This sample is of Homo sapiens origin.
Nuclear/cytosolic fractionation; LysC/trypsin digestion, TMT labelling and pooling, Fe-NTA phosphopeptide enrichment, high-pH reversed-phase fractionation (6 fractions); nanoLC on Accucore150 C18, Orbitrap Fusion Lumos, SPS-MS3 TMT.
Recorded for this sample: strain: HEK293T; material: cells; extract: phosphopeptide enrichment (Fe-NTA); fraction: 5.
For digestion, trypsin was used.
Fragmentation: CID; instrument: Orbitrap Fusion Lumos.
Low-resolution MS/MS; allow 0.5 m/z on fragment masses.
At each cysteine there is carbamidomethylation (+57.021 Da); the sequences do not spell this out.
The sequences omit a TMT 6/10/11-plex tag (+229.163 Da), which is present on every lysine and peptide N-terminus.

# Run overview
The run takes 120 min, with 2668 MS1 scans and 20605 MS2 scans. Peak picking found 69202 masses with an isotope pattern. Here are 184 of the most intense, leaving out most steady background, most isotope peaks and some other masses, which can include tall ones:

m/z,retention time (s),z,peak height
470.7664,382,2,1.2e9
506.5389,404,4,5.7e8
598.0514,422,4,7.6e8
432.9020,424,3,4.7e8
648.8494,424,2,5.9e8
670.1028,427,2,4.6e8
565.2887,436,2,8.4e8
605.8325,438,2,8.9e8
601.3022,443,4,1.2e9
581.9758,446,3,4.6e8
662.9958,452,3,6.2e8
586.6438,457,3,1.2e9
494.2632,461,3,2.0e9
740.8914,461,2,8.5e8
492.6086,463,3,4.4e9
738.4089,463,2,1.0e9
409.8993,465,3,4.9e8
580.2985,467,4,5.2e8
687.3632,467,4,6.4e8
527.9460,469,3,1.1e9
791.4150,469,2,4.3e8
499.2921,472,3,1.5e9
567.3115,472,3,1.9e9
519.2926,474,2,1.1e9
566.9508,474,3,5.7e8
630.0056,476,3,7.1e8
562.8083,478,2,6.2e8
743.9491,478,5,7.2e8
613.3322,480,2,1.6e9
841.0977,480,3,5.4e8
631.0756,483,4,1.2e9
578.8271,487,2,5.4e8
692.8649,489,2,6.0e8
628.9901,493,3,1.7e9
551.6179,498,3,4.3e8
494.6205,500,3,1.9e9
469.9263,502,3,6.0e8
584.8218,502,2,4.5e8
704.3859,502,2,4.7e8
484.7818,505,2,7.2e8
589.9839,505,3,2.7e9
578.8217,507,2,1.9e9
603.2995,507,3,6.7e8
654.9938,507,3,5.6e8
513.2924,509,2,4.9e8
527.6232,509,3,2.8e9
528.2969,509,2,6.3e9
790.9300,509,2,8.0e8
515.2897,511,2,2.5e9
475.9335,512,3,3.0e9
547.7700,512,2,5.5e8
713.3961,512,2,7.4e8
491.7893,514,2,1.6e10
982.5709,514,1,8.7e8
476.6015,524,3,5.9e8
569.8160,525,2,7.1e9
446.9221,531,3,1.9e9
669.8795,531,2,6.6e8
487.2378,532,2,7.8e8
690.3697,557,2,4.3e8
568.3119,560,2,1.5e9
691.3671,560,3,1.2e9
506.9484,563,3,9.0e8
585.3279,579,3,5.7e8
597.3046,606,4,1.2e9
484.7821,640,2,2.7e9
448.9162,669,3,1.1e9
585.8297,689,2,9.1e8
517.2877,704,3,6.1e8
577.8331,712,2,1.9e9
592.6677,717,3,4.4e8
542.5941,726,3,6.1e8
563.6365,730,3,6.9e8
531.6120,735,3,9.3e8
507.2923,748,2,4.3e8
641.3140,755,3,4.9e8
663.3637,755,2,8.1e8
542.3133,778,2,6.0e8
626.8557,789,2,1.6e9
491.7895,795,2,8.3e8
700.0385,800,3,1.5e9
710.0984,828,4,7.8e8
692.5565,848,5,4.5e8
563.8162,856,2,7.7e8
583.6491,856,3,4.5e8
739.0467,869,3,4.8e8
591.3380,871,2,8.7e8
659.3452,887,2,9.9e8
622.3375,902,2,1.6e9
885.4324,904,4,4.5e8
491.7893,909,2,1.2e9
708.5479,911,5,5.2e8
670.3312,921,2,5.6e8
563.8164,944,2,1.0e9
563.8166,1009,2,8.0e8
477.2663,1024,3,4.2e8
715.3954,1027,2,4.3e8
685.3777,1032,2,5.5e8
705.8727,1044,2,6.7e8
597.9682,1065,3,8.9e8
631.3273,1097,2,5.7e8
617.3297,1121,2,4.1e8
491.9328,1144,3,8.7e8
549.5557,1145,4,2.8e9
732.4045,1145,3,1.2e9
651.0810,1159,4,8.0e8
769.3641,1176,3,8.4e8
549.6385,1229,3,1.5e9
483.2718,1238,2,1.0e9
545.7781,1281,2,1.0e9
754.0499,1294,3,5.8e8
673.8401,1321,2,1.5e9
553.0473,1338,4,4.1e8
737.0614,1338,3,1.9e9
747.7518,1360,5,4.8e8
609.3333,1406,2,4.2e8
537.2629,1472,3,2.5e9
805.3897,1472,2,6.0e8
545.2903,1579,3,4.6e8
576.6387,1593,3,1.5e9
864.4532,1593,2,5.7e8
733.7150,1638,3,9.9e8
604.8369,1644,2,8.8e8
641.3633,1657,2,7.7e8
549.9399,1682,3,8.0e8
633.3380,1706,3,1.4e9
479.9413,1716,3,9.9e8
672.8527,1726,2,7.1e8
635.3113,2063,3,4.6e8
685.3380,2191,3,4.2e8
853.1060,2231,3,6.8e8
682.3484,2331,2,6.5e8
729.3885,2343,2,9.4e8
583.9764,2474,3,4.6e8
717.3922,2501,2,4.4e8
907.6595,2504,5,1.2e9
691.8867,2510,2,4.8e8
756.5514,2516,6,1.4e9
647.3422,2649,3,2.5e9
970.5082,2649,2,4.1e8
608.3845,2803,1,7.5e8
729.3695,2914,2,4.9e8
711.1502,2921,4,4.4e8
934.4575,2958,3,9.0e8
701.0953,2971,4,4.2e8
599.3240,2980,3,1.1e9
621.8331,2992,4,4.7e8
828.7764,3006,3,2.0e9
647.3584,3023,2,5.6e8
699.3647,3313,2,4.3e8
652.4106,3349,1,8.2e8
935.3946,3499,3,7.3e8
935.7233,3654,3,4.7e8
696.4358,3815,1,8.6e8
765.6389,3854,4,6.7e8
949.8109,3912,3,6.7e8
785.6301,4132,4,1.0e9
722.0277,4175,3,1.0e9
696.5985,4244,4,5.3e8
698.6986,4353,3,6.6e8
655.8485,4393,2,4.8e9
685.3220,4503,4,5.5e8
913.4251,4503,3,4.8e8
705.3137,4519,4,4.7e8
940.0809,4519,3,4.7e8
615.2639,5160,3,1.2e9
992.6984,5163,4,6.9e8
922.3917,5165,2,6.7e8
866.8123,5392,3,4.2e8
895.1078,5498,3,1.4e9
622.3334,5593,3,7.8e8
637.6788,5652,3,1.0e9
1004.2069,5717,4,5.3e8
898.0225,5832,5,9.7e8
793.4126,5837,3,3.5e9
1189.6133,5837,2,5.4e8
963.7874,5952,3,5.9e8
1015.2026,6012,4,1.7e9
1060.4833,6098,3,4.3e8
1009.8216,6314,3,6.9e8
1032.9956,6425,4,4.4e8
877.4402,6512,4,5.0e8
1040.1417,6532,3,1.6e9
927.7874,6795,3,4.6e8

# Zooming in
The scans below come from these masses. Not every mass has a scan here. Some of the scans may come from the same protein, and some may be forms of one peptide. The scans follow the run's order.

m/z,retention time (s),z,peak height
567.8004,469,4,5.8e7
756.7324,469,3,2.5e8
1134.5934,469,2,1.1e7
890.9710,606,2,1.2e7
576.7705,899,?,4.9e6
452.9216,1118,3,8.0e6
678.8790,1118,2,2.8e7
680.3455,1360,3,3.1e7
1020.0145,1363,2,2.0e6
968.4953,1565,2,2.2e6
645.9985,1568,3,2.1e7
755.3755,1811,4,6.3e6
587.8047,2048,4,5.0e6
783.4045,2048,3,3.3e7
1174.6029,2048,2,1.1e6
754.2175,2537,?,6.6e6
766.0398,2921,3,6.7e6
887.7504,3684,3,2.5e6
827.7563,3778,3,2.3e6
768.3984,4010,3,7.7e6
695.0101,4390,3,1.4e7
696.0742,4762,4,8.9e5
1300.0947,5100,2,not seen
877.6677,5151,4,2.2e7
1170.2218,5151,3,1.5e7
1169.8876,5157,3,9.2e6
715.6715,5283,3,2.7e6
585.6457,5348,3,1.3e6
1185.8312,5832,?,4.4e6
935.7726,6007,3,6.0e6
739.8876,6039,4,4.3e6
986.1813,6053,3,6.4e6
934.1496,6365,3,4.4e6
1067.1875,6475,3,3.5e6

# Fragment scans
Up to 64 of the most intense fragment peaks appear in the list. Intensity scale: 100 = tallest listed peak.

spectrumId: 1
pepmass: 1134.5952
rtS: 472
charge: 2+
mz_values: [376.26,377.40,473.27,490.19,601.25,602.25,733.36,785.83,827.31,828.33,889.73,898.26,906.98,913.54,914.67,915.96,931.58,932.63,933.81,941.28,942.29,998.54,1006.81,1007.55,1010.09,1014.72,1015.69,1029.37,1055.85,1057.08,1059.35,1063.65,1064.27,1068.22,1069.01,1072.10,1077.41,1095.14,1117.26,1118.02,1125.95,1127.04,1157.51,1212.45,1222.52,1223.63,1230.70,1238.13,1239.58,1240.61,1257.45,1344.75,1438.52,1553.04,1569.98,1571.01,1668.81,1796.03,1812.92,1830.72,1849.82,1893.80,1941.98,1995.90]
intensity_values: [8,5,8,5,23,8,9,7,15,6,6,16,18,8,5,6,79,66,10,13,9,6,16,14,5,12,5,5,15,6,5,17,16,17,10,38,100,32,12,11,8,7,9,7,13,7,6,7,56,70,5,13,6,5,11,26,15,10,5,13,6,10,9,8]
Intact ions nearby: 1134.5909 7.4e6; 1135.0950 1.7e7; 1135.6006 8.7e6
Top hit: ENQPENSQT[Phospho]PTKK
Assignment confidence: 90%
Lower-ranked matches: ENQPENS[Phospho]QTPTKK 5%
Positional isomers that this scan does not fully resolve.
Source protein: Cell division cycle protein 20 homolog (CDC20, Q12834)
Identified fragments, taking the likeliest candidate:
y4 931.58
y6 1240.61
b9-H3PO4 1239.58
b3 601.25
y12-H3PO4²⁺ 906.98
y11²⁺ or b12-H3PO4²⁺ 898.26
b5 827.31
b6 941.28
y5-H3PO4 1014.72
y11 1796.03
y2 733.36
b6+i 942.29
y4-H2O 913.54
b3+i 602.25
y1 376.26
b2 473.27
y9²⁺ 785.83
b5+i 828.33
y5-H3PO4+i 1015.69
y4-H2O+i 914.67

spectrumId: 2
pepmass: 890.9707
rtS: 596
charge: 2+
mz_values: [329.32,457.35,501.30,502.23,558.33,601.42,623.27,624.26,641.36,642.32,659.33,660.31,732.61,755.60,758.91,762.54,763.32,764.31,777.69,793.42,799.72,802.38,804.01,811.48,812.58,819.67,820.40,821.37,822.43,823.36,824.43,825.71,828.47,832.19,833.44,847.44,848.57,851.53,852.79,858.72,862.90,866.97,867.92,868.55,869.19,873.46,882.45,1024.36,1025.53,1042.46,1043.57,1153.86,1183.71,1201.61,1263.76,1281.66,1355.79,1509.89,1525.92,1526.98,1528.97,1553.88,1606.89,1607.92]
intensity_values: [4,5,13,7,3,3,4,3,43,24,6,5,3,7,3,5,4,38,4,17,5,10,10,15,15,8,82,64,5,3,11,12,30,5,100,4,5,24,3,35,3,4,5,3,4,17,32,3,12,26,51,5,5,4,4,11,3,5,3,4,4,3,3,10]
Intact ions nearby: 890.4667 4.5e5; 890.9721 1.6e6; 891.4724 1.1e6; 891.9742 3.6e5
Top hit: VQTT[Phospho]PSKPGGDR
Assignment confidence: 55%
Lower-ranked matches: VQTTPS[Phospho]KPGGDR 40%
Positional isomers that this scan does not fully resolve.
Source protein: Cell division cycle protein 20 homolog (CDC20, Q12834)
Identified fragments, taking the likeliest candidate:
b4-H3PO4 641.36
y6 858.72
p-H2O²⁺ 882.45
y8 1042.46
y5 501.30
y8-NH3 1025.53
b6-H3PO4 825.71
b11²⁺ 804.01
b2 457.35
b7-NH3 1263.76
b1 329.32
b3 558.33
b11 1606.89

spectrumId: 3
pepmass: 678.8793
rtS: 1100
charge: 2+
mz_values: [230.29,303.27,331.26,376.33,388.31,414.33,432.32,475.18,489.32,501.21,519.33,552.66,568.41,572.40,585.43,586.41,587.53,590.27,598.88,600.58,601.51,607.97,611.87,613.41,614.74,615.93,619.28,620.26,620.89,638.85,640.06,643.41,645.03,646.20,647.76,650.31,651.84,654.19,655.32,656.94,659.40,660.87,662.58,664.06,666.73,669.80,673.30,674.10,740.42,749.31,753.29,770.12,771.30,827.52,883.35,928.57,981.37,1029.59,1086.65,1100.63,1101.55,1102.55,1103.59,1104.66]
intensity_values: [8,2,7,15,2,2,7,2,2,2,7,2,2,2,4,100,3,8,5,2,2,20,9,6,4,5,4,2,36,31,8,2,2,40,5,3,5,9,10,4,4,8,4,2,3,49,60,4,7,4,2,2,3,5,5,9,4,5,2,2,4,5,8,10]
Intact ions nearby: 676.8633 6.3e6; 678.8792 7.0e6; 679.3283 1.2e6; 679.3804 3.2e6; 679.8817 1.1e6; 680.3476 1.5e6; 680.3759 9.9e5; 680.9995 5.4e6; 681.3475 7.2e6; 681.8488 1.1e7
Top hit: TTSAT[Phospho]PLK
Assignment confidence: 99%
Source protein: Protein NPAT (NPAT, Q14207)
Identified fragments:
y3 586.41
b5-H3PO4 673.30
p-H2O²⁺ 669.80
y1 376.33
y7-H3PO4 928.57
b4 590.27
b3 519.33
y5-H3PO4 740.42
b1 331.26
b2 432.32
y6-H3PO4 827.52
b7 981.37
y3+i 587.53
b5 771.30
y3-H2O 568.41
b4-H2O 572.40
a1 303.27

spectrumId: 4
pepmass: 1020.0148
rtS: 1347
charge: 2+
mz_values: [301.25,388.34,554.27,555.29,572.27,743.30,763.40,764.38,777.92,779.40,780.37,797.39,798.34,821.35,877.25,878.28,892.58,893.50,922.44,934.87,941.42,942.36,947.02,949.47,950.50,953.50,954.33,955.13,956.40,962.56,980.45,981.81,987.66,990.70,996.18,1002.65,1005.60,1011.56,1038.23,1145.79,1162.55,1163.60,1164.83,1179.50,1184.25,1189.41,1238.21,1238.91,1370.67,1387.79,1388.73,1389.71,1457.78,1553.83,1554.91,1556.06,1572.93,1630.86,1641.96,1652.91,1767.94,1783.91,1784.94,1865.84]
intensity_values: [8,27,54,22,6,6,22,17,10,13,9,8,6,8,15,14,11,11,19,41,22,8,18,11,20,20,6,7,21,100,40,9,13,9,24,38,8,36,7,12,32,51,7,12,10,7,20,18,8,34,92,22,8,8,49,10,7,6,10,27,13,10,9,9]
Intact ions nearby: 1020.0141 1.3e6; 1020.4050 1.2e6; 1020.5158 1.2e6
Top hit: ASPS[Phospho]PQPSSQPLQIHR
Assignment confidence: 85%
Source protein: Echinoderm microtubule-associated protein-like 4 (EML4, Q9HC35)
Identified fragments:
b12-H3PO4 1388.73
b4-H3PO4 554.27
y13 1554.91
y12 1387.79
y10 1162.55
b2 388.34
y6 763.40
b4-H3PO4+i 555.29
b12-H3PO4+i 1389.71
b7-H2O 956.40
b6 877.25
b6-H3PO4 779.40
y10-NH3 1145.79
y13+i 1556.06
y12-NH3 1370.67
y15-H3PO4²⁺ 821.35
b1 301.25
y14-H3PO4 1553.83

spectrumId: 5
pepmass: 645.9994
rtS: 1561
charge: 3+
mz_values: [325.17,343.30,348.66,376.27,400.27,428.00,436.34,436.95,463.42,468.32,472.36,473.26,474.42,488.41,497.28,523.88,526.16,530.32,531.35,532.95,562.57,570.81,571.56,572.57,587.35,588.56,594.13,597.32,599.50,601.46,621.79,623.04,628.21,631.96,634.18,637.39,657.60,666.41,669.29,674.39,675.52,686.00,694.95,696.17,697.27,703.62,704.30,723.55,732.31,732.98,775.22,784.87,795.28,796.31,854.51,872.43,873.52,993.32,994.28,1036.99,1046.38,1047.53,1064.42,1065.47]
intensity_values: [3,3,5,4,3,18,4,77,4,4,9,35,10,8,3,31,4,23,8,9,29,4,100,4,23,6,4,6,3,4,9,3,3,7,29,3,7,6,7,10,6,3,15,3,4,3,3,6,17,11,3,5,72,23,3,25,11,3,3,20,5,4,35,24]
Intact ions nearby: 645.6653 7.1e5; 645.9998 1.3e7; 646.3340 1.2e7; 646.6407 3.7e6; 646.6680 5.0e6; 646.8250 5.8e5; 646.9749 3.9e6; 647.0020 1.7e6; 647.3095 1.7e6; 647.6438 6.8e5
Top hit: SDS[Phospho]PVPTAPTSGGPK
Assignment confidence: 85%
Lower-ranked matches: S[Phospho]DSPVPTAPTSGGPK 10%
Positional isomers that this scan does not fully resolve.
Source protein: N(6)-adenosine-methyltransferase catalytic subunit METTL3 (METTL3, Q86U44)
Identified fragments, taking the likeliest candidate:
y10²⁺ 571.56
y7²⁺ 436.95
b5 795.28
y2 473.26
b8 1064.42
b8-H2O²⁺ 523.88
y7 872.43
b8+i 1065.47
y3 530.32
y4 587.35
b5+i 796.31
b13²⁺ or b14-H3PO4²⁺ 732.31
b12-H2O²⁺ 694.95
y7+i 873.52
y5 674.39
y2+i 474.42
y8²⁺ 472.36
b8²⁺ 532.95
y3+i 531.35
y12²⁺ 669.29
b8-H2O 1046.38
b5-H3PO4 697.27
y1 376.27
b7 993.32
b7²⁺ 497.28

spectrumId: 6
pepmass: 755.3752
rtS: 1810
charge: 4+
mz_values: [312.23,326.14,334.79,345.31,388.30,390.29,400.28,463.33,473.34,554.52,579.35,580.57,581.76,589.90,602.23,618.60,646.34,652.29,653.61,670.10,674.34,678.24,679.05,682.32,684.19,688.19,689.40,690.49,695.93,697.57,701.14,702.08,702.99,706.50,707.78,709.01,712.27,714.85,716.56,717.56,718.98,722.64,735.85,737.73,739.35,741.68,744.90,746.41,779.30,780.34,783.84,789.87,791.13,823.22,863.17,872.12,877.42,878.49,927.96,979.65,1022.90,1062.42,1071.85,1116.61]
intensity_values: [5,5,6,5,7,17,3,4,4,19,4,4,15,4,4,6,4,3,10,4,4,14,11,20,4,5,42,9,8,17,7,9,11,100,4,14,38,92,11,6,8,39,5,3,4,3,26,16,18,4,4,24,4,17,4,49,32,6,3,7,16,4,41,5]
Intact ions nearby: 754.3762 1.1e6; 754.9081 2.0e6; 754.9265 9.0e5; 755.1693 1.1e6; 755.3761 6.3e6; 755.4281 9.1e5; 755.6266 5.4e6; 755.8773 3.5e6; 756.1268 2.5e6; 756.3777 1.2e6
Top hit: ASPS[Phospho]PQPSSQPLQIHRQT[Phospho]PESK
Assignment confidence: 85%
Lower-ranked matches: AS[Phospho]PSPQPSSQPLQIHRQT[Phospho]PESK 15%
Positional isomers that this scan does not fully resolve.
Source protein: Echinoderm microtubule-associated protein-like 4 (EML4, Q9HC35)
Identified fragments, taking the likeliest candidate:
y16³⁺ 714.85
y12²⁺ 872.12
y4 689.40
y16²⁺ 1071.85
b6 877.42
b18-H3PO4³⁺ 744.90
y18³⁺ 789.87
y16-H3PO4³⁺ or y15³⁺ 682.32
b6-H3PO4 779.30
y12-H3PO4²⁺ or y11²⁺ 823.22
y15²⁺ or y16-H3PO4²⁺ 1022.90
y12³⁺ 581.76
b11-H2O²⁺ 678.24
y9²⁺ 702.99
y14³⁺ 653.61
y4+i 690.49
y14²⁺ 979.65
b2 388.30
b6+i 878.49
b18-H3PO4²⁺ 1116.61
b6-H3PO4+i 780.34
y2 463.33
b4 652.29

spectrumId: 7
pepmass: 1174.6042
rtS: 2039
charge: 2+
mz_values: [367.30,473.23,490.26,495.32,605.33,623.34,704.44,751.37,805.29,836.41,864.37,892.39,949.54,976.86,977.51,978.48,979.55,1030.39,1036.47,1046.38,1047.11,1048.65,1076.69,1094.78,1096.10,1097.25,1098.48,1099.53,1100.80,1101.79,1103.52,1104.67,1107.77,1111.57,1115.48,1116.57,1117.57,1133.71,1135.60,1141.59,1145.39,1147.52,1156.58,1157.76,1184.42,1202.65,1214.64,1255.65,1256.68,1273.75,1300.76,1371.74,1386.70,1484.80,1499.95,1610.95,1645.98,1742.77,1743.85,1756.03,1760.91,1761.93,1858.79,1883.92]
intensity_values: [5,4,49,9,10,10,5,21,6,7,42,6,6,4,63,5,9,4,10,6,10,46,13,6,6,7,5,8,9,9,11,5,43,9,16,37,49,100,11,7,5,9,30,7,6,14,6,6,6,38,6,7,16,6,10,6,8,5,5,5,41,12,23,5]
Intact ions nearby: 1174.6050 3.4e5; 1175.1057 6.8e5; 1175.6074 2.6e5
Top hit: HQQQLLAS[Phospho]PGSSTVDNK
Assignment confidence: 98%
Source protein: Exportin-4 (XPO4, Q9C0E2)
Identified fragments:
y9 1133.71
b6 977.51
b8-H3PO4 1117.57
y2 490.26
b7 1048.65
b5 864.37
b15-H3PO4 1760.91
y11-H3PO4 1273.75
y9-NH3 1116.57
b15 1858.79
b4 751.37
y9-H2O 1115.48
y12-H3PO4 1386.70
y10-H3PO4 1202.65
b15-H3PO4+i 1761.93
y3 or b3-H2O 605.33
y8 1036.47
b3 623.34
y7 979.55
b2 495.32
b14-H3PO4 1645.98
a5 836.41
y11 1371.74
b9-H3PO4 1214.64
a6 949.54
y5 805.29
y6 892.39
y12 1484.80
b14 1743.85
y4 704.44
b6+i 978.48
y16-H3PO4 1883.92
y15-H3PO4 1756.03
b1 367.30
y2-NH3 473.23

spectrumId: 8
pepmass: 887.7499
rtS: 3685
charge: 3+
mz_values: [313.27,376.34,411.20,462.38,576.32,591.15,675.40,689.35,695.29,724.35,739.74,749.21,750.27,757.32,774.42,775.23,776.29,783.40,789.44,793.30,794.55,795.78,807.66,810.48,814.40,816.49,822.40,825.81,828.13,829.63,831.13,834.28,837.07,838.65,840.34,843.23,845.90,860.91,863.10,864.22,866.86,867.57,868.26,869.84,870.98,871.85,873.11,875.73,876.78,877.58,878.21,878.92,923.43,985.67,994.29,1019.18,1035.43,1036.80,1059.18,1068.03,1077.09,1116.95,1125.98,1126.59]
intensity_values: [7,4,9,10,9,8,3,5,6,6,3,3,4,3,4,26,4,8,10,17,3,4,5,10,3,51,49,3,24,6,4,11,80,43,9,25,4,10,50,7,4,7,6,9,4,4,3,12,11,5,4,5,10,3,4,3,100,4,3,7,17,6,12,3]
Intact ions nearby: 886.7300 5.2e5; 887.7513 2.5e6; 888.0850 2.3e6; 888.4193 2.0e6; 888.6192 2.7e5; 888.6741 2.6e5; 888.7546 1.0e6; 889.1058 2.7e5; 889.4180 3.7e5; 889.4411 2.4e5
Top hit: T[Phospho]PTTT[Phospho]PPETQQS[Phospho]PHLSLK
Assignment confidence: 45%
Lower-ranked matches: T[Phospho]PT[Phospho]TTPPETQQS[Phospho]PHLSLK 30%; T[Phospho]PTT[Phospho]TPPETQQS[Phospho]PHLSLK 15%
Positional isomers that this scan does not fully resolve.
Source protein: Shugoshin 1 (SGO1, Q5FBB7)
Identified fragments, taking the likeliest candidate:
y13-H3PO4²⁺ or y12²⁺ 837.07
y17-H3PO4²⁺ 1077.09
b5-H3PO4 793.30
y17²⁺ 1125.98
b12-H2O²⁺ 860.91
y6 923.43
y6²⁺ 462.38
b1 411.20
b12²⁺ or b13-H3PO4²⁺ 869.84
y3 576.32
y10²⁺ 724.35
y4 689.35
y1 376.34
y10-H3PO4²⁺ 675.40

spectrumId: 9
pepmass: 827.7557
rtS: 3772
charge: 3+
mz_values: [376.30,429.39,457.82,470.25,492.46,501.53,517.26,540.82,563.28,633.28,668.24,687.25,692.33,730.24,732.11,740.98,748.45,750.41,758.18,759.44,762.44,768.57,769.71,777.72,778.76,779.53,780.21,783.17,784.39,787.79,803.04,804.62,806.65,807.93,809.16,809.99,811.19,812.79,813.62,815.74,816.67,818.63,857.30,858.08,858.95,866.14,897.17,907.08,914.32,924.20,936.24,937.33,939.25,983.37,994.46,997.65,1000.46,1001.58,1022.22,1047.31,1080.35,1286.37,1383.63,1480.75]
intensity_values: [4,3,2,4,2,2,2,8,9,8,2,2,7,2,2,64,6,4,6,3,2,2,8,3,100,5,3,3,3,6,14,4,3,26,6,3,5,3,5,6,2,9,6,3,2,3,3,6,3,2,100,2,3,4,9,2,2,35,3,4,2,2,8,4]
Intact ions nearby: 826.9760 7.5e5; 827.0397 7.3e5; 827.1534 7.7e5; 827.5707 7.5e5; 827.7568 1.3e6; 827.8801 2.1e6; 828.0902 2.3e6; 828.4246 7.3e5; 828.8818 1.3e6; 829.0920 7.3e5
Top hit: GSLAEAVGSPPPAAT[Phospho]PTPTPPTR
Assignment confidence: 70%
Lower-ranked matches: GSLAEAVGSPPPAATPTPT[Phospho]PPTR 20%; GSLAEAVGSPPPAATPT[Phospho]PTPPTR 5%
Positional isomers that this scan does not fully resolve.
Source protein: Epsin-1 (EPN1, Q9Y6I3)
Identified fragments, taking the likeliest candidate:
y14²⁺ 740.98
b9 1001.58
b16-H3PO4²⁺ 807.93
y13 1383.63
b18-H3PO4²⁺ 907.08
y9 1047.31
y4 470.25
y14 1480.75
y16²⁺ 812.79
b15-H3PO4²⁺ 759.44
y6 668.24
b5 687.25

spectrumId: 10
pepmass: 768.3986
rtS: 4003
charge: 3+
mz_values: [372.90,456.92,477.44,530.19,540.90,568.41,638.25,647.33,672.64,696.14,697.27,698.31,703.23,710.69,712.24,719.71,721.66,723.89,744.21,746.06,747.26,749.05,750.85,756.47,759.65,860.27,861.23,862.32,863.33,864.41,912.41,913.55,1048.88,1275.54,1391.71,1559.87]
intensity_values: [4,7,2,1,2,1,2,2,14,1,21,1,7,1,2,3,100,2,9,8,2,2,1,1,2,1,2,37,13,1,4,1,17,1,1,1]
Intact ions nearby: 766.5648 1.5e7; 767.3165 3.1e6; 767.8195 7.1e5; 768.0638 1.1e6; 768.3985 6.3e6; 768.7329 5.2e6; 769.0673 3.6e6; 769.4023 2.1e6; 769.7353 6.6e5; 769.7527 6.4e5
Top hit: APST[Phospho]PVPPS[Phospho]PAPAPGLTK
Assignment confidence: 60%
Lower-ranked matches: APS[Phospho]TPVPPS[Phospho]PAPAPGLTK 30%
Positional isomers that this scan does not fully resolve.
Source protein: Microspherule protein 1 (MCRS1, Q96EZ8)
Identified fragments, taking the likeliest candidate:
y12²⁺ 721.66
b6 862.32
y11²⁺ or y12-H3PO4²⁺ 672.64
b6+i 863.33
y5 744.21
y7²⁺ 456.92
y5²⁺ 372.90
y7 912.41
y9²⁺ 540.90
a4 638.25
y7+i 913.55

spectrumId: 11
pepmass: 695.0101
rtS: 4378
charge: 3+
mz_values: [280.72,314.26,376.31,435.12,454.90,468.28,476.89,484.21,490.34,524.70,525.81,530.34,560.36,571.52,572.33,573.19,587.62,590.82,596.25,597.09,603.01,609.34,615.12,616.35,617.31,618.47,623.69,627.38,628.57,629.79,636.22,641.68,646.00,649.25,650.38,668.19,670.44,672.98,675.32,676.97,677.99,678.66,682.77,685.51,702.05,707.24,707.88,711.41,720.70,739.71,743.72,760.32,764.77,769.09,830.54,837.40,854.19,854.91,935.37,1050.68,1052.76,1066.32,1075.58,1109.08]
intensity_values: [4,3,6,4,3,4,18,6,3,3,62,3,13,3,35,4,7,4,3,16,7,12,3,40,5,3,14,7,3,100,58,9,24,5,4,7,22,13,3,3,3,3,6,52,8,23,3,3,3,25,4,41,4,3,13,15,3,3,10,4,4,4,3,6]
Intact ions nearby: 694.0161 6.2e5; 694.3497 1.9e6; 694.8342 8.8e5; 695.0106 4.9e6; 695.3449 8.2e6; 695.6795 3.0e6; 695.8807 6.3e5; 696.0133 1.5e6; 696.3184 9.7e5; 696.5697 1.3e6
Top hit: FIGS[Phospho]PRT[Phospho]PVS[Phospho]PVK
Assignment confidence: 98%
Source protein: Ribosomal protein S6 kinase beta-1 (RPS6KB1, P23443)
Identified fragments:
b7-H3PO4²⁺ 525.81
y9²⁺ 685.51
b4-H3PO4 616.35
y3 572.33
b10-H3PO4²⁺ 707.24
y6-H3PO4 837.40
b9-H3PO4²⁺ or b8²⁺ 623.69
b9²⁺ 672.98
y6 935.37
b6²⁺ 484.21
y1 376.31
b4-H3PO4+i 617.31
y3+i 573.19
b6-H3PO4²⁺ 435.12
y6²⁺ 468.28
b2 490.34

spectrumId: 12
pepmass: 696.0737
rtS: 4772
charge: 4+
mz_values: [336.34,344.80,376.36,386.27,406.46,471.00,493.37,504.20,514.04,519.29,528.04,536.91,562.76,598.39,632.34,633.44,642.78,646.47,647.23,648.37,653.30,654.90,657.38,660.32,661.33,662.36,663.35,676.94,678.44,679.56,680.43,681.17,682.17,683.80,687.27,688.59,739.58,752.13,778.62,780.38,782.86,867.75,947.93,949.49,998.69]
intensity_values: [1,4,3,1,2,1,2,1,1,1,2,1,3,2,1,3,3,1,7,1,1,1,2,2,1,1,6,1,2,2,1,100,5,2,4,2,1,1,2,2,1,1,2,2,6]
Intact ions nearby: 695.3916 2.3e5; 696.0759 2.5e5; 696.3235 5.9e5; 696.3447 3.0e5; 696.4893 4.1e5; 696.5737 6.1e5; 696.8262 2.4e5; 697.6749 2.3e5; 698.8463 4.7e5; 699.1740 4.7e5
Top hit: S[Phospho]PHQLLS[Phospho]PSSFSPSAT[Phospho]PSQK
Assignment confidence: 30%
Lower-ranked matches: SPHQLLS[Phospho]PSS[Phospho]FSPSAT[Phospho]PSQK 10%; S[Phospho]PHQLLS[Phospho]PSSFSPS[Phospho]ATPSQK 5%; SPHQLLS[Phospho]PS[Phospho]SFSPSAT[Phospho]PSQK 5%
Positional isomers that this scan does not fully resolve.
Source protein: DNA polymerase alpha subunit B (POLA2, Q14181), if the peptide is right
Identified fragments, taking the likeliest candidate:
b16-H3PO4²⁺ 998.69
b10-H3PO4²⁺ 663.35
y4²⁺ 344.80
y1 376.36
y8²⁺ 562.76
b12-H3PO4²⁺ 780.38
y4 688.59
b15-H2O²⁺ 947.93

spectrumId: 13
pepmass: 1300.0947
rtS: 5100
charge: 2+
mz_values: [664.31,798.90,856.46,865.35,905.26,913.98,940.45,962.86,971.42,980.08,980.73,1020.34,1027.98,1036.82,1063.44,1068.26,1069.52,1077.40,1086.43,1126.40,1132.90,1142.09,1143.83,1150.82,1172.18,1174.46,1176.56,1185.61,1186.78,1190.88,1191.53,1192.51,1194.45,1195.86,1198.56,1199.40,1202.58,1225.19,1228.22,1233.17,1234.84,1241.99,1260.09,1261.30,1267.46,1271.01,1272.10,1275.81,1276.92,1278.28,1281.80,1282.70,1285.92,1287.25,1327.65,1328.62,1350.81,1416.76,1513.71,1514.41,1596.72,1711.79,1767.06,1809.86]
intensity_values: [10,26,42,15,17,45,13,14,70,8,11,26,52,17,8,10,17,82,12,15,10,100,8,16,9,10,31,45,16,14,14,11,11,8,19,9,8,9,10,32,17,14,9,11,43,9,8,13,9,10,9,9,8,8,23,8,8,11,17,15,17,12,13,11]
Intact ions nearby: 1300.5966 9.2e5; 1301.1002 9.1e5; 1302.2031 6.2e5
Top hit: SKHEEEEWT[Phospho]DDDLVESL
Assignment confidence: 99%
Source protein: Cyclin-H (CCNH, P51946)
Identified fragments:
y16²⁺ or b15-H3PO4²⁺ 1142.09
b14-H3PO4²⁺ or b13²⁺ 1077.40
b12-H3PO4²⁺ 971.42
b13-H3PO4²⁺ 1027.98
b16-H3PO4²⁺ 1185.61
b11-H3PO4²⁺ 913.98
b10-H3PO4²⁺ 856.46
b9-H3PO4²⁺ 798.90
b12²⁺ 1020.34
b7 1327.65
b6 1198.56
b8 1513.71
b9-H3PO4 1596.72
y8 905.26
b5 1069.52
b14²⁺ 1126.40
b4 940.45
b10-H3PO4 1711.79
y9 1086.43
b10 1809.86
y10-H3PO4 1174.46
b6+i 1199.40
b7+i 1328.62

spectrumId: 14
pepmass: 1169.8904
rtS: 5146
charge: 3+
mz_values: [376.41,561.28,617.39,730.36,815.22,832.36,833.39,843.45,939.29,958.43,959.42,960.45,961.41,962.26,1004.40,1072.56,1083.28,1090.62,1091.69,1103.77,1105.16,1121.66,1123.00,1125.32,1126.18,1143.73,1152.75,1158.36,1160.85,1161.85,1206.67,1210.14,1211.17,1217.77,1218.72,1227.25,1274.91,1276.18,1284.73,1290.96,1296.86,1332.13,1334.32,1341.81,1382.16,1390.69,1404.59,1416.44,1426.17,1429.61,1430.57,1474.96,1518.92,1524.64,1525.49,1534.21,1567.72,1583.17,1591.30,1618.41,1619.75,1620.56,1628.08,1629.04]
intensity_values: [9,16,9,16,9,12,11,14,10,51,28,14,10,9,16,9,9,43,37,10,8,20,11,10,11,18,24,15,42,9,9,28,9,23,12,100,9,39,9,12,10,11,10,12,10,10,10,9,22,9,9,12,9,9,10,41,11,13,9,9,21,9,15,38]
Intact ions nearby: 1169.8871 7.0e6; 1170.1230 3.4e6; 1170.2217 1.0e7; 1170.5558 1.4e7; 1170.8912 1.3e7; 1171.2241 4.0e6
Top hit: DSQGLLDS[Phospho]SLMASGTASRSEDEESLAGQK
Assignment confidence: 35%
Lower-ranked matches: DSQGLLDSS[Phospho]LMASGTASRSEDEESLAGQK 25%; DSQGLLDSSLMASGTASRS[Phospho]EDEESLAGQK 15%; DSQGLLDSSLMAS[Phospho]GTASRSEDEESLAGQK 10%
Positional isomers that this scan does not fully resolve.
Source protein: Microspherule protein 1 (MCRS1, Q96EZ8)
Identified fragments, taking the likeliest candidate:
b7 958.43
y8 1090.62
b21-H3PO4²⁺ 1160.85
y8+i 1091.69
b7+i 959.42
b5 730.36
y3 561.28
b6 843.45
y6 832.36
y26²⁺ 1474.96
b24²⁺ 1382.16
b8 1125.32
y11-NH3 1404.59
b4 617.39
b12-H3PO4 or b25-H2O²⁺ 1429.61
y1 376.41
y8-H2O 1072.56

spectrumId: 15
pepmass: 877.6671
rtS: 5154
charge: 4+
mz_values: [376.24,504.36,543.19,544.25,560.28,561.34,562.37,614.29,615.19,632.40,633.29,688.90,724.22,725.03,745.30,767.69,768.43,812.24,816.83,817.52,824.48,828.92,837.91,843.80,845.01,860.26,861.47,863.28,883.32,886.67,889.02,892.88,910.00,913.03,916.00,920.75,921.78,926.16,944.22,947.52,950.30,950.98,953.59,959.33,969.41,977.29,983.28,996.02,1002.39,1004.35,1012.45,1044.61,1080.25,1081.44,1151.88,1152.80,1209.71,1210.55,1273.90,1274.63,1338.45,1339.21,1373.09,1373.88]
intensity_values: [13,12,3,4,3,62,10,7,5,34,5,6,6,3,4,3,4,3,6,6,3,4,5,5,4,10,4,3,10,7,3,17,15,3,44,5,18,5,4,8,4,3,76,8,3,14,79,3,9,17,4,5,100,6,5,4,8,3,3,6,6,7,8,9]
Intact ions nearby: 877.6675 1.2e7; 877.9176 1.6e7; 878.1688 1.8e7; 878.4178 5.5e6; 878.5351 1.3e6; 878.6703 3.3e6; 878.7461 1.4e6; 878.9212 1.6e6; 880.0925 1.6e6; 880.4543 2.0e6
Top hit: DSQGLLDSSLMAS[Phospho]GTASRSEDEESLAGQK
Assignment confidence: 35%
Lower-ranked matches: DSQGLLDSSLMASGTASRS[Phospho]EDEESLAGQK 15%; DSQGLLDSSLMASGT[Phospho]ASRSEDEESLAGQK 10%; DSQGLLDS[Phospho]SLMASGTASRSEDEESLAGQK 10%
Positional isomers that this scan does not fully resolve.
Source protein: Microspherule protein 1 (MCRS1, Q96EZ8), if the peptide is right
Identified fragments, taking the likeliest candidate:
y3 561.34
y4 632.40
y15-H2O²⁺ 910.00
y1 376.24
y2 504.36
y23-H2O³⁺ 883.32
y3+i 562.37
b21²⁺ 1209.71
b24-H2O²⁺ 1373.09
y16²⁺ 947.52
b15-H3PO4²⁺ 837.91
y4+i 633.29
b3 560.28

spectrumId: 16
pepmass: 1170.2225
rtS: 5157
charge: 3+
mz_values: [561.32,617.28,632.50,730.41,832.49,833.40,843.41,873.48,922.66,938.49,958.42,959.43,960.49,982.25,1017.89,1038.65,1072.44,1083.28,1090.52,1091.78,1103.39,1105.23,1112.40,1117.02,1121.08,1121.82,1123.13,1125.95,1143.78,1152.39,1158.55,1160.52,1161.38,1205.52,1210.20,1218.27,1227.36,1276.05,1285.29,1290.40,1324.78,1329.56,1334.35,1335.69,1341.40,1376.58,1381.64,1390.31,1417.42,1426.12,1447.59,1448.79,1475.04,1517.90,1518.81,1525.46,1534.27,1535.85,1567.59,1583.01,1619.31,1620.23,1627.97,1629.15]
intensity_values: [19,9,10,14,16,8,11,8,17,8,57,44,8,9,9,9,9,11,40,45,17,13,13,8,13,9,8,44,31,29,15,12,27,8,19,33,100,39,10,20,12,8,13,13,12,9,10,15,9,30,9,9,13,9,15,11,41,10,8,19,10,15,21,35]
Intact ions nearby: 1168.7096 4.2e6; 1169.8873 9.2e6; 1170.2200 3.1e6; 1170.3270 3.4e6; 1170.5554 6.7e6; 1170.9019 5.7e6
Top hit: DSQGLLDSSLMASGTASRS[Phospho]EDEESLAGQK isolated at M+1
Assignment confidence: 40%
Lower-ranked matches: DSQGLLDSSLMASGTAS[Phospho]RSEDEESLAGQK isolated at M+1 30%; DSQGLLDSSLMASGT[Phospho]ASRSEDEESLAGQK isolated at M+1 15%; DSQGLLDSSLMAS[Phospho]GTASRSEDEESLAGQK isolated at M+1 10%
Positional isomers that this scan does not fully resolve.
Source protein: Microspherule protein 1 (MCRS1, Q96EZ8)
Identified fragments, taking the likeliest candidate:
b7 958.42
b7+i 959.43
y8 1090.52
y22²⁺ 1276.05
y26-H3PO4²⁺ 1426.12
y3 561.32
y6 832.49
b5 730.41
b21-H3PO4²⁺ 1160.52
b6 843.41
b19-H3PO4²⁺ 1038.65
b28-H3PO4²⁺ 1517.90
b12 1447.59
b11 1376.58
b4 617.28
y6+i 833.40
b23-H2O²⁺ 1329.56
y9 1205.52
y19-H2O²⁺ 1123.13
y16-H3PO4²⁺ 938.49

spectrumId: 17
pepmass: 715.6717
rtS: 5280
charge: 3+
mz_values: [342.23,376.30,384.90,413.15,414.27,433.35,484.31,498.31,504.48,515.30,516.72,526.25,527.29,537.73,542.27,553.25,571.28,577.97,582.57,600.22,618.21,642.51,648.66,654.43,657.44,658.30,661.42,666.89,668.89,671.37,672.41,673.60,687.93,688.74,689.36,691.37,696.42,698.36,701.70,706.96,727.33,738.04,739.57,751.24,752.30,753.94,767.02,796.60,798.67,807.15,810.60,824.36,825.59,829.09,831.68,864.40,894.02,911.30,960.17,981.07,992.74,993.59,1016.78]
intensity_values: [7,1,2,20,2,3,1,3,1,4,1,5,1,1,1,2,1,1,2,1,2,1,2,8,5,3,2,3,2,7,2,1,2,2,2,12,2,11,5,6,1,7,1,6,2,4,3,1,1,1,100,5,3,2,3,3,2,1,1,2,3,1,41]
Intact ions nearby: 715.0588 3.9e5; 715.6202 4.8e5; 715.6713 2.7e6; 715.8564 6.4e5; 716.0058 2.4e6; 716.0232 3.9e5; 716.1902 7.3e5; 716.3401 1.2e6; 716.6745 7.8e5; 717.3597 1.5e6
Top hit: ESPGAPPAFAS[Phospho]PPDPWGR
Assignment confidence: 90%
Source protein: Probable fibrosin-1 (FBRS, Q9HAH7)
Identified fragments:
y7²⁺ 413.15
y13²⁺ 738.04
b5 671.37
y7 824.36
b15²⁺ 864.40
y4-NH3 498.31
b14-H3PO4²⁺ 767.02
y17²⁺ 894.02
b5+i 672.41

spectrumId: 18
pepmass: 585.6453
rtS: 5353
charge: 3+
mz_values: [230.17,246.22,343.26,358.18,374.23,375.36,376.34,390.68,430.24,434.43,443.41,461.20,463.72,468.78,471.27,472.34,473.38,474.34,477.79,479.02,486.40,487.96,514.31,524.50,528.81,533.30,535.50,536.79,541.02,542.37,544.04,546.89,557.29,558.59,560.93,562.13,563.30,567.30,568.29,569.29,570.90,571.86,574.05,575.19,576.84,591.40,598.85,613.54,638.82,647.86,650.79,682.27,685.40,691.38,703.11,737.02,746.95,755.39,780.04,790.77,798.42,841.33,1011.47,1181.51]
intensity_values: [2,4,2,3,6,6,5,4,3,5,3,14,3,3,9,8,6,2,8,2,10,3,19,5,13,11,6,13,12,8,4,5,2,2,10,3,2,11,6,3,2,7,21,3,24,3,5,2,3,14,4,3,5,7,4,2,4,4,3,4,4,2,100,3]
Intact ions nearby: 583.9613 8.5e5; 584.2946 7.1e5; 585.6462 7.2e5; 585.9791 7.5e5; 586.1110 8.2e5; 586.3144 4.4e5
Top hit: QLLTLS[Phospho]SELSQAR
Assignment confidence: 75%
Lower-ranked matches: QLLTLSS[Phospho]ELSQAR 20%
Positional isomers that this scan does not fully resolve.
Source protein: Ezrin (EZR, P15311)
Identified fragments, taking the likeliest candidate:
b9²⁺ 647.86
y4 461.20
b3-NH3 567.30
b2 471.27
b8-H3PO4²⁺ 542.37
b7-H3PO4²⁺ 477.79
y3 374.23
b4 685.40
b9-H3PO4²⁺ 598.85
b6-H3PO4²⁺ 434.43
b11²⁺ 755.39
y2 246.22
b5 798.42
b8²⁺ 591.40
b1 358.18
y8-H3PO4²⁺ 430.24
b8 1181.51
y5-NH3 557.29

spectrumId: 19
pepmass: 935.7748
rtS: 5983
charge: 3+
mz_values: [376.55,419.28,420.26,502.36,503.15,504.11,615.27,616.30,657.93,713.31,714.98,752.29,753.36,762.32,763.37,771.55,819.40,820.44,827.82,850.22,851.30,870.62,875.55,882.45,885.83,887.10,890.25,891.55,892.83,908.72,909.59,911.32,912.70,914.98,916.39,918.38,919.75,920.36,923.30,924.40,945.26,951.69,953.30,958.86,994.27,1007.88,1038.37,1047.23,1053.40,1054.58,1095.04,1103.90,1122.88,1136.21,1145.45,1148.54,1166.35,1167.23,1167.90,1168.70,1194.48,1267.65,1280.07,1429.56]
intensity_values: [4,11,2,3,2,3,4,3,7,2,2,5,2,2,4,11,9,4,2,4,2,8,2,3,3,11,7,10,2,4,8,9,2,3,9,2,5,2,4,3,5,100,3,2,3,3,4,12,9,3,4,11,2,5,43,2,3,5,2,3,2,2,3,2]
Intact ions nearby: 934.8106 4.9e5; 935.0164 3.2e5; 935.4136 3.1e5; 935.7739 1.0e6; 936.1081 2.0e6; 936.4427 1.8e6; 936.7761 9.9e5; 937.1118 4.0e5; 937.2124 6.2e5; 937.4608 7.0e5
Top hit: SVSSNDAYNFNLEEGVHLT[Phospho]PFR
Assignment confidence: 99%
Source protein: Shugoshin 1 (SGO1, Q5FBB7)
Identified fragments:
b19-H3PO4²⁺ 1145.45
b17²⁺ 1047.23
b18²⁺ 1103.90
b12²⁺ 771.55
y3 419.28
b14-H2O²⁺ 891.55
b8 1053.40
b6 819.40
b7 890.25
y6-H3PO4 752.29
y5-H3PO4 615.27
y6 850.22
y6-H3PO4²⁺ 376.55
b6+i 820.44
b8+i 1054.58
y10-H3PO4 1166.35
y6-H3PO4+i 753.36
y14-H3PO4²⁺ 827.82
y5 713.31
y3+i 420.26

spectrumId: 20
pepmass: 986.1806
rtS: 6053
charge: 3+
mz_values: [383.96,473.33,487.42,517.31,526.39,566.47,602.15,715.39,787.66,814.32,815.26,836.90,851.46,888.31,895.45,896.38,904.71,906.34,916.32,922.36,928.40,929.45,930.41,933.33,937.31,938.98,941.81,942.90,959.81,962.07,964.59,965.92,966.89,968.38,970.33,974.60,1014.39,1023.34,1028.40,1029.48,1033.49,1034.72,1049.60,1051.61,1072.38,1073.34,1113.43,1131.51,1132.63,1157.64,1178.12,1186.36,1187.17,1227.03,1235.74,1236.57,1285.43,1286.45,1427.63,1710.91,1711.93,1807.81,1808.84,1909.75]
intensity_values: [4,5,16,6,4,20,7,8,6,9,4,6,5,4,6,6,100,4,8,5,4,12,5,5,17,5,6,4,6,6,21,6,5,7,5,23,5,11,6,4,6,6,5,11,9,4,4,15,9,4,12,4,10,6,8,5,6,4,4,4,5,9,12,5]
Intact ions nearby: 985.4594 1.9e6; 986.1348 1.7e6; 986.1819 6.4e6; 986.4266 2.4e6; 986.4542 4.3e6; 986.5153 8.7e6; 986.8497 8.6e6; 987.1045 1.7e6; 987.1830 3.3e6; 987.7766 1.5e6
Top hit: RT[Phospho]PSLALTPPQAEQEVDVLDVNVR
Assignment confidence: 90%
Source protein: Neurogenic locus notch homolog protein 2 (NOTCH2, Q04721)
Identified fragments:
y16²⁺ 904.71
b8-H2O²⁺ or b3-H3PO4 566.47
y4 487.42
b8-H2O 1131.51
b19²⁺ 1178.12
y16+i 1808.84
y8 929.45
b17-H3PO4²⁺ 1023.34
b8-H3PO4 1051.61
b17²⁺ or b18-H3PO4²⁺ 1072.38
y16 1807.81
y7 814.32
b8-H2O+i 1132.63
b15-H3PO4²⁺ 916.32
y6 715.39
b20²⁺ 1235.74
y5 602.15
y9 1028.40
b16-H3PO4²⁺ 965.92
b13-H3PO4²⁺ 787.66
y8+i 930.41
b16²⁺ 1014.39
b14-H3PO4²⁺ 851.46
y15+i 1711.93
y10 1157.64
b5-H3PO4²⁺ 383.96
y9+i 1029.48
b8-H3PO4²⁺ 526.39
y7+i 815.26
y15 1710.91

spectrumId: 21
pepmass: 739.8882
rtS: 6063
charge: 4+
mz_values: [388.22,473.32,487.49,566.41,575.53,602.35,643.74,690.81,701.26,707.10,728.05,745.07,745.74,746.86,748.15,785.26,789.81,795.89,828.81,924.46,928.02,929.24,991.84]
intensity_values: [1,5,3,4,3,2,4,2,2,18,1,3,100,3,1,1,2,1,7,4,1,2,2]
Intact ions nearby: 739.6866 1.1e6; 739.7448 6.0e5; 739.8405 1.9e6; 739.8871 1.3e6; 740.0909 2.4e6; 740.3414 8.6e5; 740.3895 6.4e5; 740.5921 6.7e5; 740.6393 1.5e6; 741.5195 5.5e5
Top hit: RTPSLALT[Phospho]PPQAEQEVDVLDVNVR
Assignment confidence: 45%
Lower-ranked matches: RT[Phospho]PSLALTPPQAEQEVDVLDVNVR 30%; RTPS[Phospho]LALTPPQAEQEVDVLDVNVR 15%
Positional isomers that this scan does not fully resolve.
Source protein: Neurogenic locus notch homolog protein 2 (NOTCH2, Q04721)
Identified fragments, taking the likeliest candidate:
b3-H2O 566.41
y5 602.35

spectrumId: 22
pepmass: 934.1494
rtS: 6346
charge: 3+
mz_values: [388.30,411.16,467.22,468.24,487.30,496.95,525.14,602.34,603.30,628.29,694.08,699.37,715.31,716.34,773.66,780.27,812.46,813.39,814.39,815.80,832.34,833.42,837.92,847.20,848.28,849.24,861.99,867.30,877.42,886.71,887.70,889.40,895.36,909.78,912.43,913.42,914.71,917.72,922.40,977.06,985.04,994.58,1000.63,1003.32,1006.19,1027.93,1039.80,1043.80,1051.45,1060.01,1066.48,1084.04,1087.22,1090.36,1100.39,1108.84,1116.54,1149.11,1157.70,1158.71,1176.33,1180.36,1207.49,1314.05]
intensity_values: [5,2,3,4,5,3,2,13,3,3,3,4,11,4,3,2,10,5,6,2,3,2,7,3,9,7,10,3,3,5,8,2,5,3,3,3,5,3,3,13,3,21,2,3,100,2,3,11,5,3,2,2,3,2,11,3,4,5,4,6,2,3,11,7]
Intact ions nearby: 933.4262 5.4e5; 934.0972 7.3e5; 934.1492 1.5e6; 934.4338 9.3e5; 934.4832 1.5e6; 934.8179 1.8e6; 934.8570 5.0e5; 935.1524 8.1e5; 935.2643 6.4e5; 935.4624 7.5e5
Against scan 20, the neutral mass is about 156.09 Da lighter. Recurring here: scan 20's y5, y6 and y7. Moved by the same mass, divided by the ion's charge: that scan's b19²⁺ to 1100.39 (b18²⁺ here).
Top hit: TPSLALT[Phospho]PPQAEQEVDVLDVNVR
Assignment confidence: 98%
Source protein: Neurogenic locus notch homolog protein 2 (NOTCH2, Q04721)
Identified fragments:
y5 602.34
b17²⁺ 1043.80
b20²⁺ 1207.49
b18²⁺ 1100.39
y6 715.31
b6 812.46
b15-H3PO4²⁺ 887.70
b14-H3PO4²⁺ 837.92
y7 814.39
b6+i 813.39
y3 388.30
b5 699.37
y6+i 716.34
y5+i 603.30
b4 628.29
y19²⁺ 1087.22

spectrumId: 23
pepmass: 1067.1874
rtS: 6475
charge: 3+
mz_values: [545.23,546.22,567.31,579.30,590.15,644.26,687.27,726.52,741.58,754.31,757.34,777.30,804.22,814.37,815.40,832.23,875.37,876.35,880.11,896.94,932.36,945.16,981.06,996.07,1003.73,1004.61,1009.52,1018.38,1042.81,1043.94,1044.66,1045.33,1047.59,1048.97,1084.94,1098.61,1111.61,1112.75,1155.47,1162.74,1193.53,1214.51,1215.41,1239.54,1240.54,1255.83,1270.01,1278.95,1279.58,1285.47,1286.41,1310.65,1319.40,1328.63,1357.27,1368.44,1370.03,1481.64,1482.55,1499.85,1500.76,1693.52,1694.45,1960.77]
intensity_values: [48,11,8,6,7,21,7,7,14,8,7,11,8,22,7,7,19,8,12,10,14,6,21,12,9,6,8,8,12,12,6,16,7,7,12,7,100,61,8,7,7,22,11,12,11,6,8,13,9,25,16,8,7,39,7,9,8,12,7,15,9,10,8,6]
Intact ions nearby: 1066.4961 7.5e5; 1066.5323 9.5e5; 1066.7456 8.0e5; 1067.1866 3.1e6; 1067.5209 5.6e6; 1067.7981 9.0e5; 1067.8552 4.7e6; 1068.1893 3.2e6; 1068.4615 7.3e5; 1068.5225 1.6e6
Top hit: SYVS[Phospho]EPELATLSGDMAQPSLGLVGPESR
Assignment confidence: 80%
Lower-ranked matches: S[Phospho]YVSEPELATLSGDMAQPSLGLVGPESR 5%
Positional isomers that this scan does not fully resolve.
Source protein: Pleckstrin homology domain-containing family A member 7 (PLEKHA7, Q6IQ23)
Identified fragments, taking the likeliest candidate:
y11 1111.61
y11+i 1112.75
y5 545.23
b23²⁺ 1328.63
b9 1285.47
b8 1214.51
y8 814.37
y6 644.26
b16²⁺ 981.06
b5 875.37
b17²⁺ 1045.33
b9+i 1286.41
b16-H3PO4²⁺ 932.36
b18-H2O²⁺ or b18-NH3²⁺ 1084.94
b14²⁺ 880.11
b17-H3PO4²⁺ 996.07
y12 1239.54
b11-H2O 1481.64
y12+i 1240.54
y5+i 546.22
b8+i 1215.41
b5-H3PO4 777.30
b23-H3PO4²⁺ 1279.58
b5+i 876.35
y13 1310.65
b11-H2O+i 1482.55
b20²⁺ 1193.53
y8+i 815.40
y7 757.34
b18-H3PO4²⁺ 1044.66
b3 579.30
b16 1960.77

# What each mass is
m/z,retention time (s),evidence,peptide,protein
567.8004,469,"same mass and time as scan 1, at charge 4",ENQPENSQT[Phospho]PTKK (site uncertain),CDC20
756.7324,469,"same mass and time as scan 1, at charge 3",ENQPENSQT[Phospho]PTKK (site uncertain),CDC20
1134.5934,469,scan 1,ENQPENSQT[Phospho]PTKK (site uncertain),CDC20
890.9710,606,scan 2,VQTT[Phospho]PSKPGGDR (site uncertain),CDC20
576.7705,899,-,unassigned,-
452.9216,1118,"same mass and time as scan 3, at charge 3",TTSAT[Phospho]PLK,NPAT
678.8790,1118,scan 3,TTSAT[Phospho]PLK,NPAT
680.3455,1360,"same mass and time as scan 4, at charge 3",ASPS[Phospho]PQPSSQPLQIHR,EML4
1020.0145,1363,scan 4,ASPS[Phospho]PQPSSQPLQIHR,EML4
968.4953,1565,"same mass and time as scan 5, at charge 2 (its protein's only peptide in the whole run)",SDS[Phospho]PVPTAPTSGGPK (site uncertain),METTL3 (rests on one peptide)
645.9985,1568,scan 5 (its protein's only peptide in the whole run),SDS[Phospho]PVPTAPTSGGPK (site uncertain),METTL3 (rests on one peptide)
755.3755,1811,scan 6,ASPS[Phospho]PQPSSQPLQIHRQT[Phospho]PESK (site uncertain),EML4
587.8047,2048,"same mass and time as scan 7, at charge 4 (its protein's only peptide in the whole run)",HQQQLLAS[Phospho]PGSSTVDNK,XPO4 (rests on one peptide)
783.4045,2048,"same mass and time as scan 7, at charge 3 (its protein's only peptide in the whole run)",HQQQLLAS[Phospho]PGSSTVDNK,XPO4 (rests on one peptide)
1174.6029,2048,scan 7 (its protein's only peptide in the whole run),HQQQLLAS[Phospho]PGSSTVDNK,XPO4 (rests on one peptide)
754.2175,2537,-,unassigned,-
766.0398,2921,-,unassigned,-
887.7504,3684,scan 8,T[Phospho]PTTT[Phospho]PPETQQS[Phospho]PHLSLK (site uncertain),SGO1
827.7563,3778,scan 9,GSLAEAVGSPPPAAT[Phospho]PTPTPPTR (site uncertain),EPN1
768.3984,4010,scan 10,APST[Phospho]PVPPS[Phospho]PAPAPGLTK (site uncertain),MCRS1
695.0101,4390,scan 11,FIGS[Phospho]PRT[Phospho]PVS[Phospho]PVK,RPS6KB1
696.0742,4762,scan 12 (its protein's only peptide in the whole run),S[Phospho]PHQLLS[Phospho]PSSFSPSAT[Phospho]PSQK (only a guess),"POLA2, if the peptide is right (rests on one peptide)"
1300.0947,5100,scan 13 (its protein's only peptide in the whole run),SKHEEEEWT[Phospho]DDDLVESL,CCNH (rests on one peptide)
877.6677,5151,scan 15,DSQGLLDSSLMAS[Phospho]GTASRSEDEESLAGQK (only a guess),"MCRS1, if the peptide is right"
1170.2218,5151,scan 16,DSQGLLDSSLMASGTASRS[Phospho]EDEESLAGQK isolated at M+1 (site uncertain),MCRS1
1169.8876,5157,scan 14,DSQGLLDS[Phospho]SLMASGTASRSEDEESLAGQK (site uncertain),MCRS1
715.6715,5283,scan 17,ESPGAPPAFAS[Phospho]PPDPWGR,FBRS
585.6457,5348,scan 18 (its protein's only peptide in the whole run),QLLTLS[Phospho]SELSQAR (site uncertain),EZR (rests on one peptide)
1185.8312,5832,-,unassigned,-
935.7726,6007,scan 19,SVSSNDAYNFNLEEGVHLT[Phospho]PFR,SGO1
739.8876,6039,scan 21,RTPSLALT[Phospho]PPQAEQEVDVLDVNVR (site uncertain),NOTCH2
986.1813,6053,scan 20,RT[Phospho]PSLALTPPQAEQEVDVLDVNVR,NOTCH2
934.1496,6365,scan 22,TPSLALT[Phospho]PPQAEQEVDVLDVNVR,NOTCH2
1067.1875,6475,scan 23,SYVS[Phospho]EPELATLSGDMAQPSLGLVGPESR (site uncertain),PLEKHA7

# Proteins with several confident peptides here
- Scans 1 and 2: 2 peptides of Cell division cycle protein 20 homolog (CDC20, Q12834). These scans cover residues 67-78 and 98-110 of its 499 residues.
- Scans 4 and 6: 2 peptides of Echinoderm microtubule-associated protein-like 4 (EML4, Q9HC35). These scans cover residues 143-164 of its 981 residues.
- Scans 8 and 19: 2 peptides of Shugoshin 1 (SGO1, Q5FBB7). These scans cover residues 328-349 and 425-442 of its 561 residues.
- Scans 10, 14 and 16: 2 peptides of Microspherule protein 1 (MCRS1, Q96EZ8). These scans cover residues 4-32 and 100-117 of its 462 residues. Scan 15 may belong here too.
- Scans 20, 21 and 22: 2 peptides of Neurogenic locus notch homolog protein 2 (NOTCH2, Q04721). These scans cover residues 1801-1824 of its 2471 residues.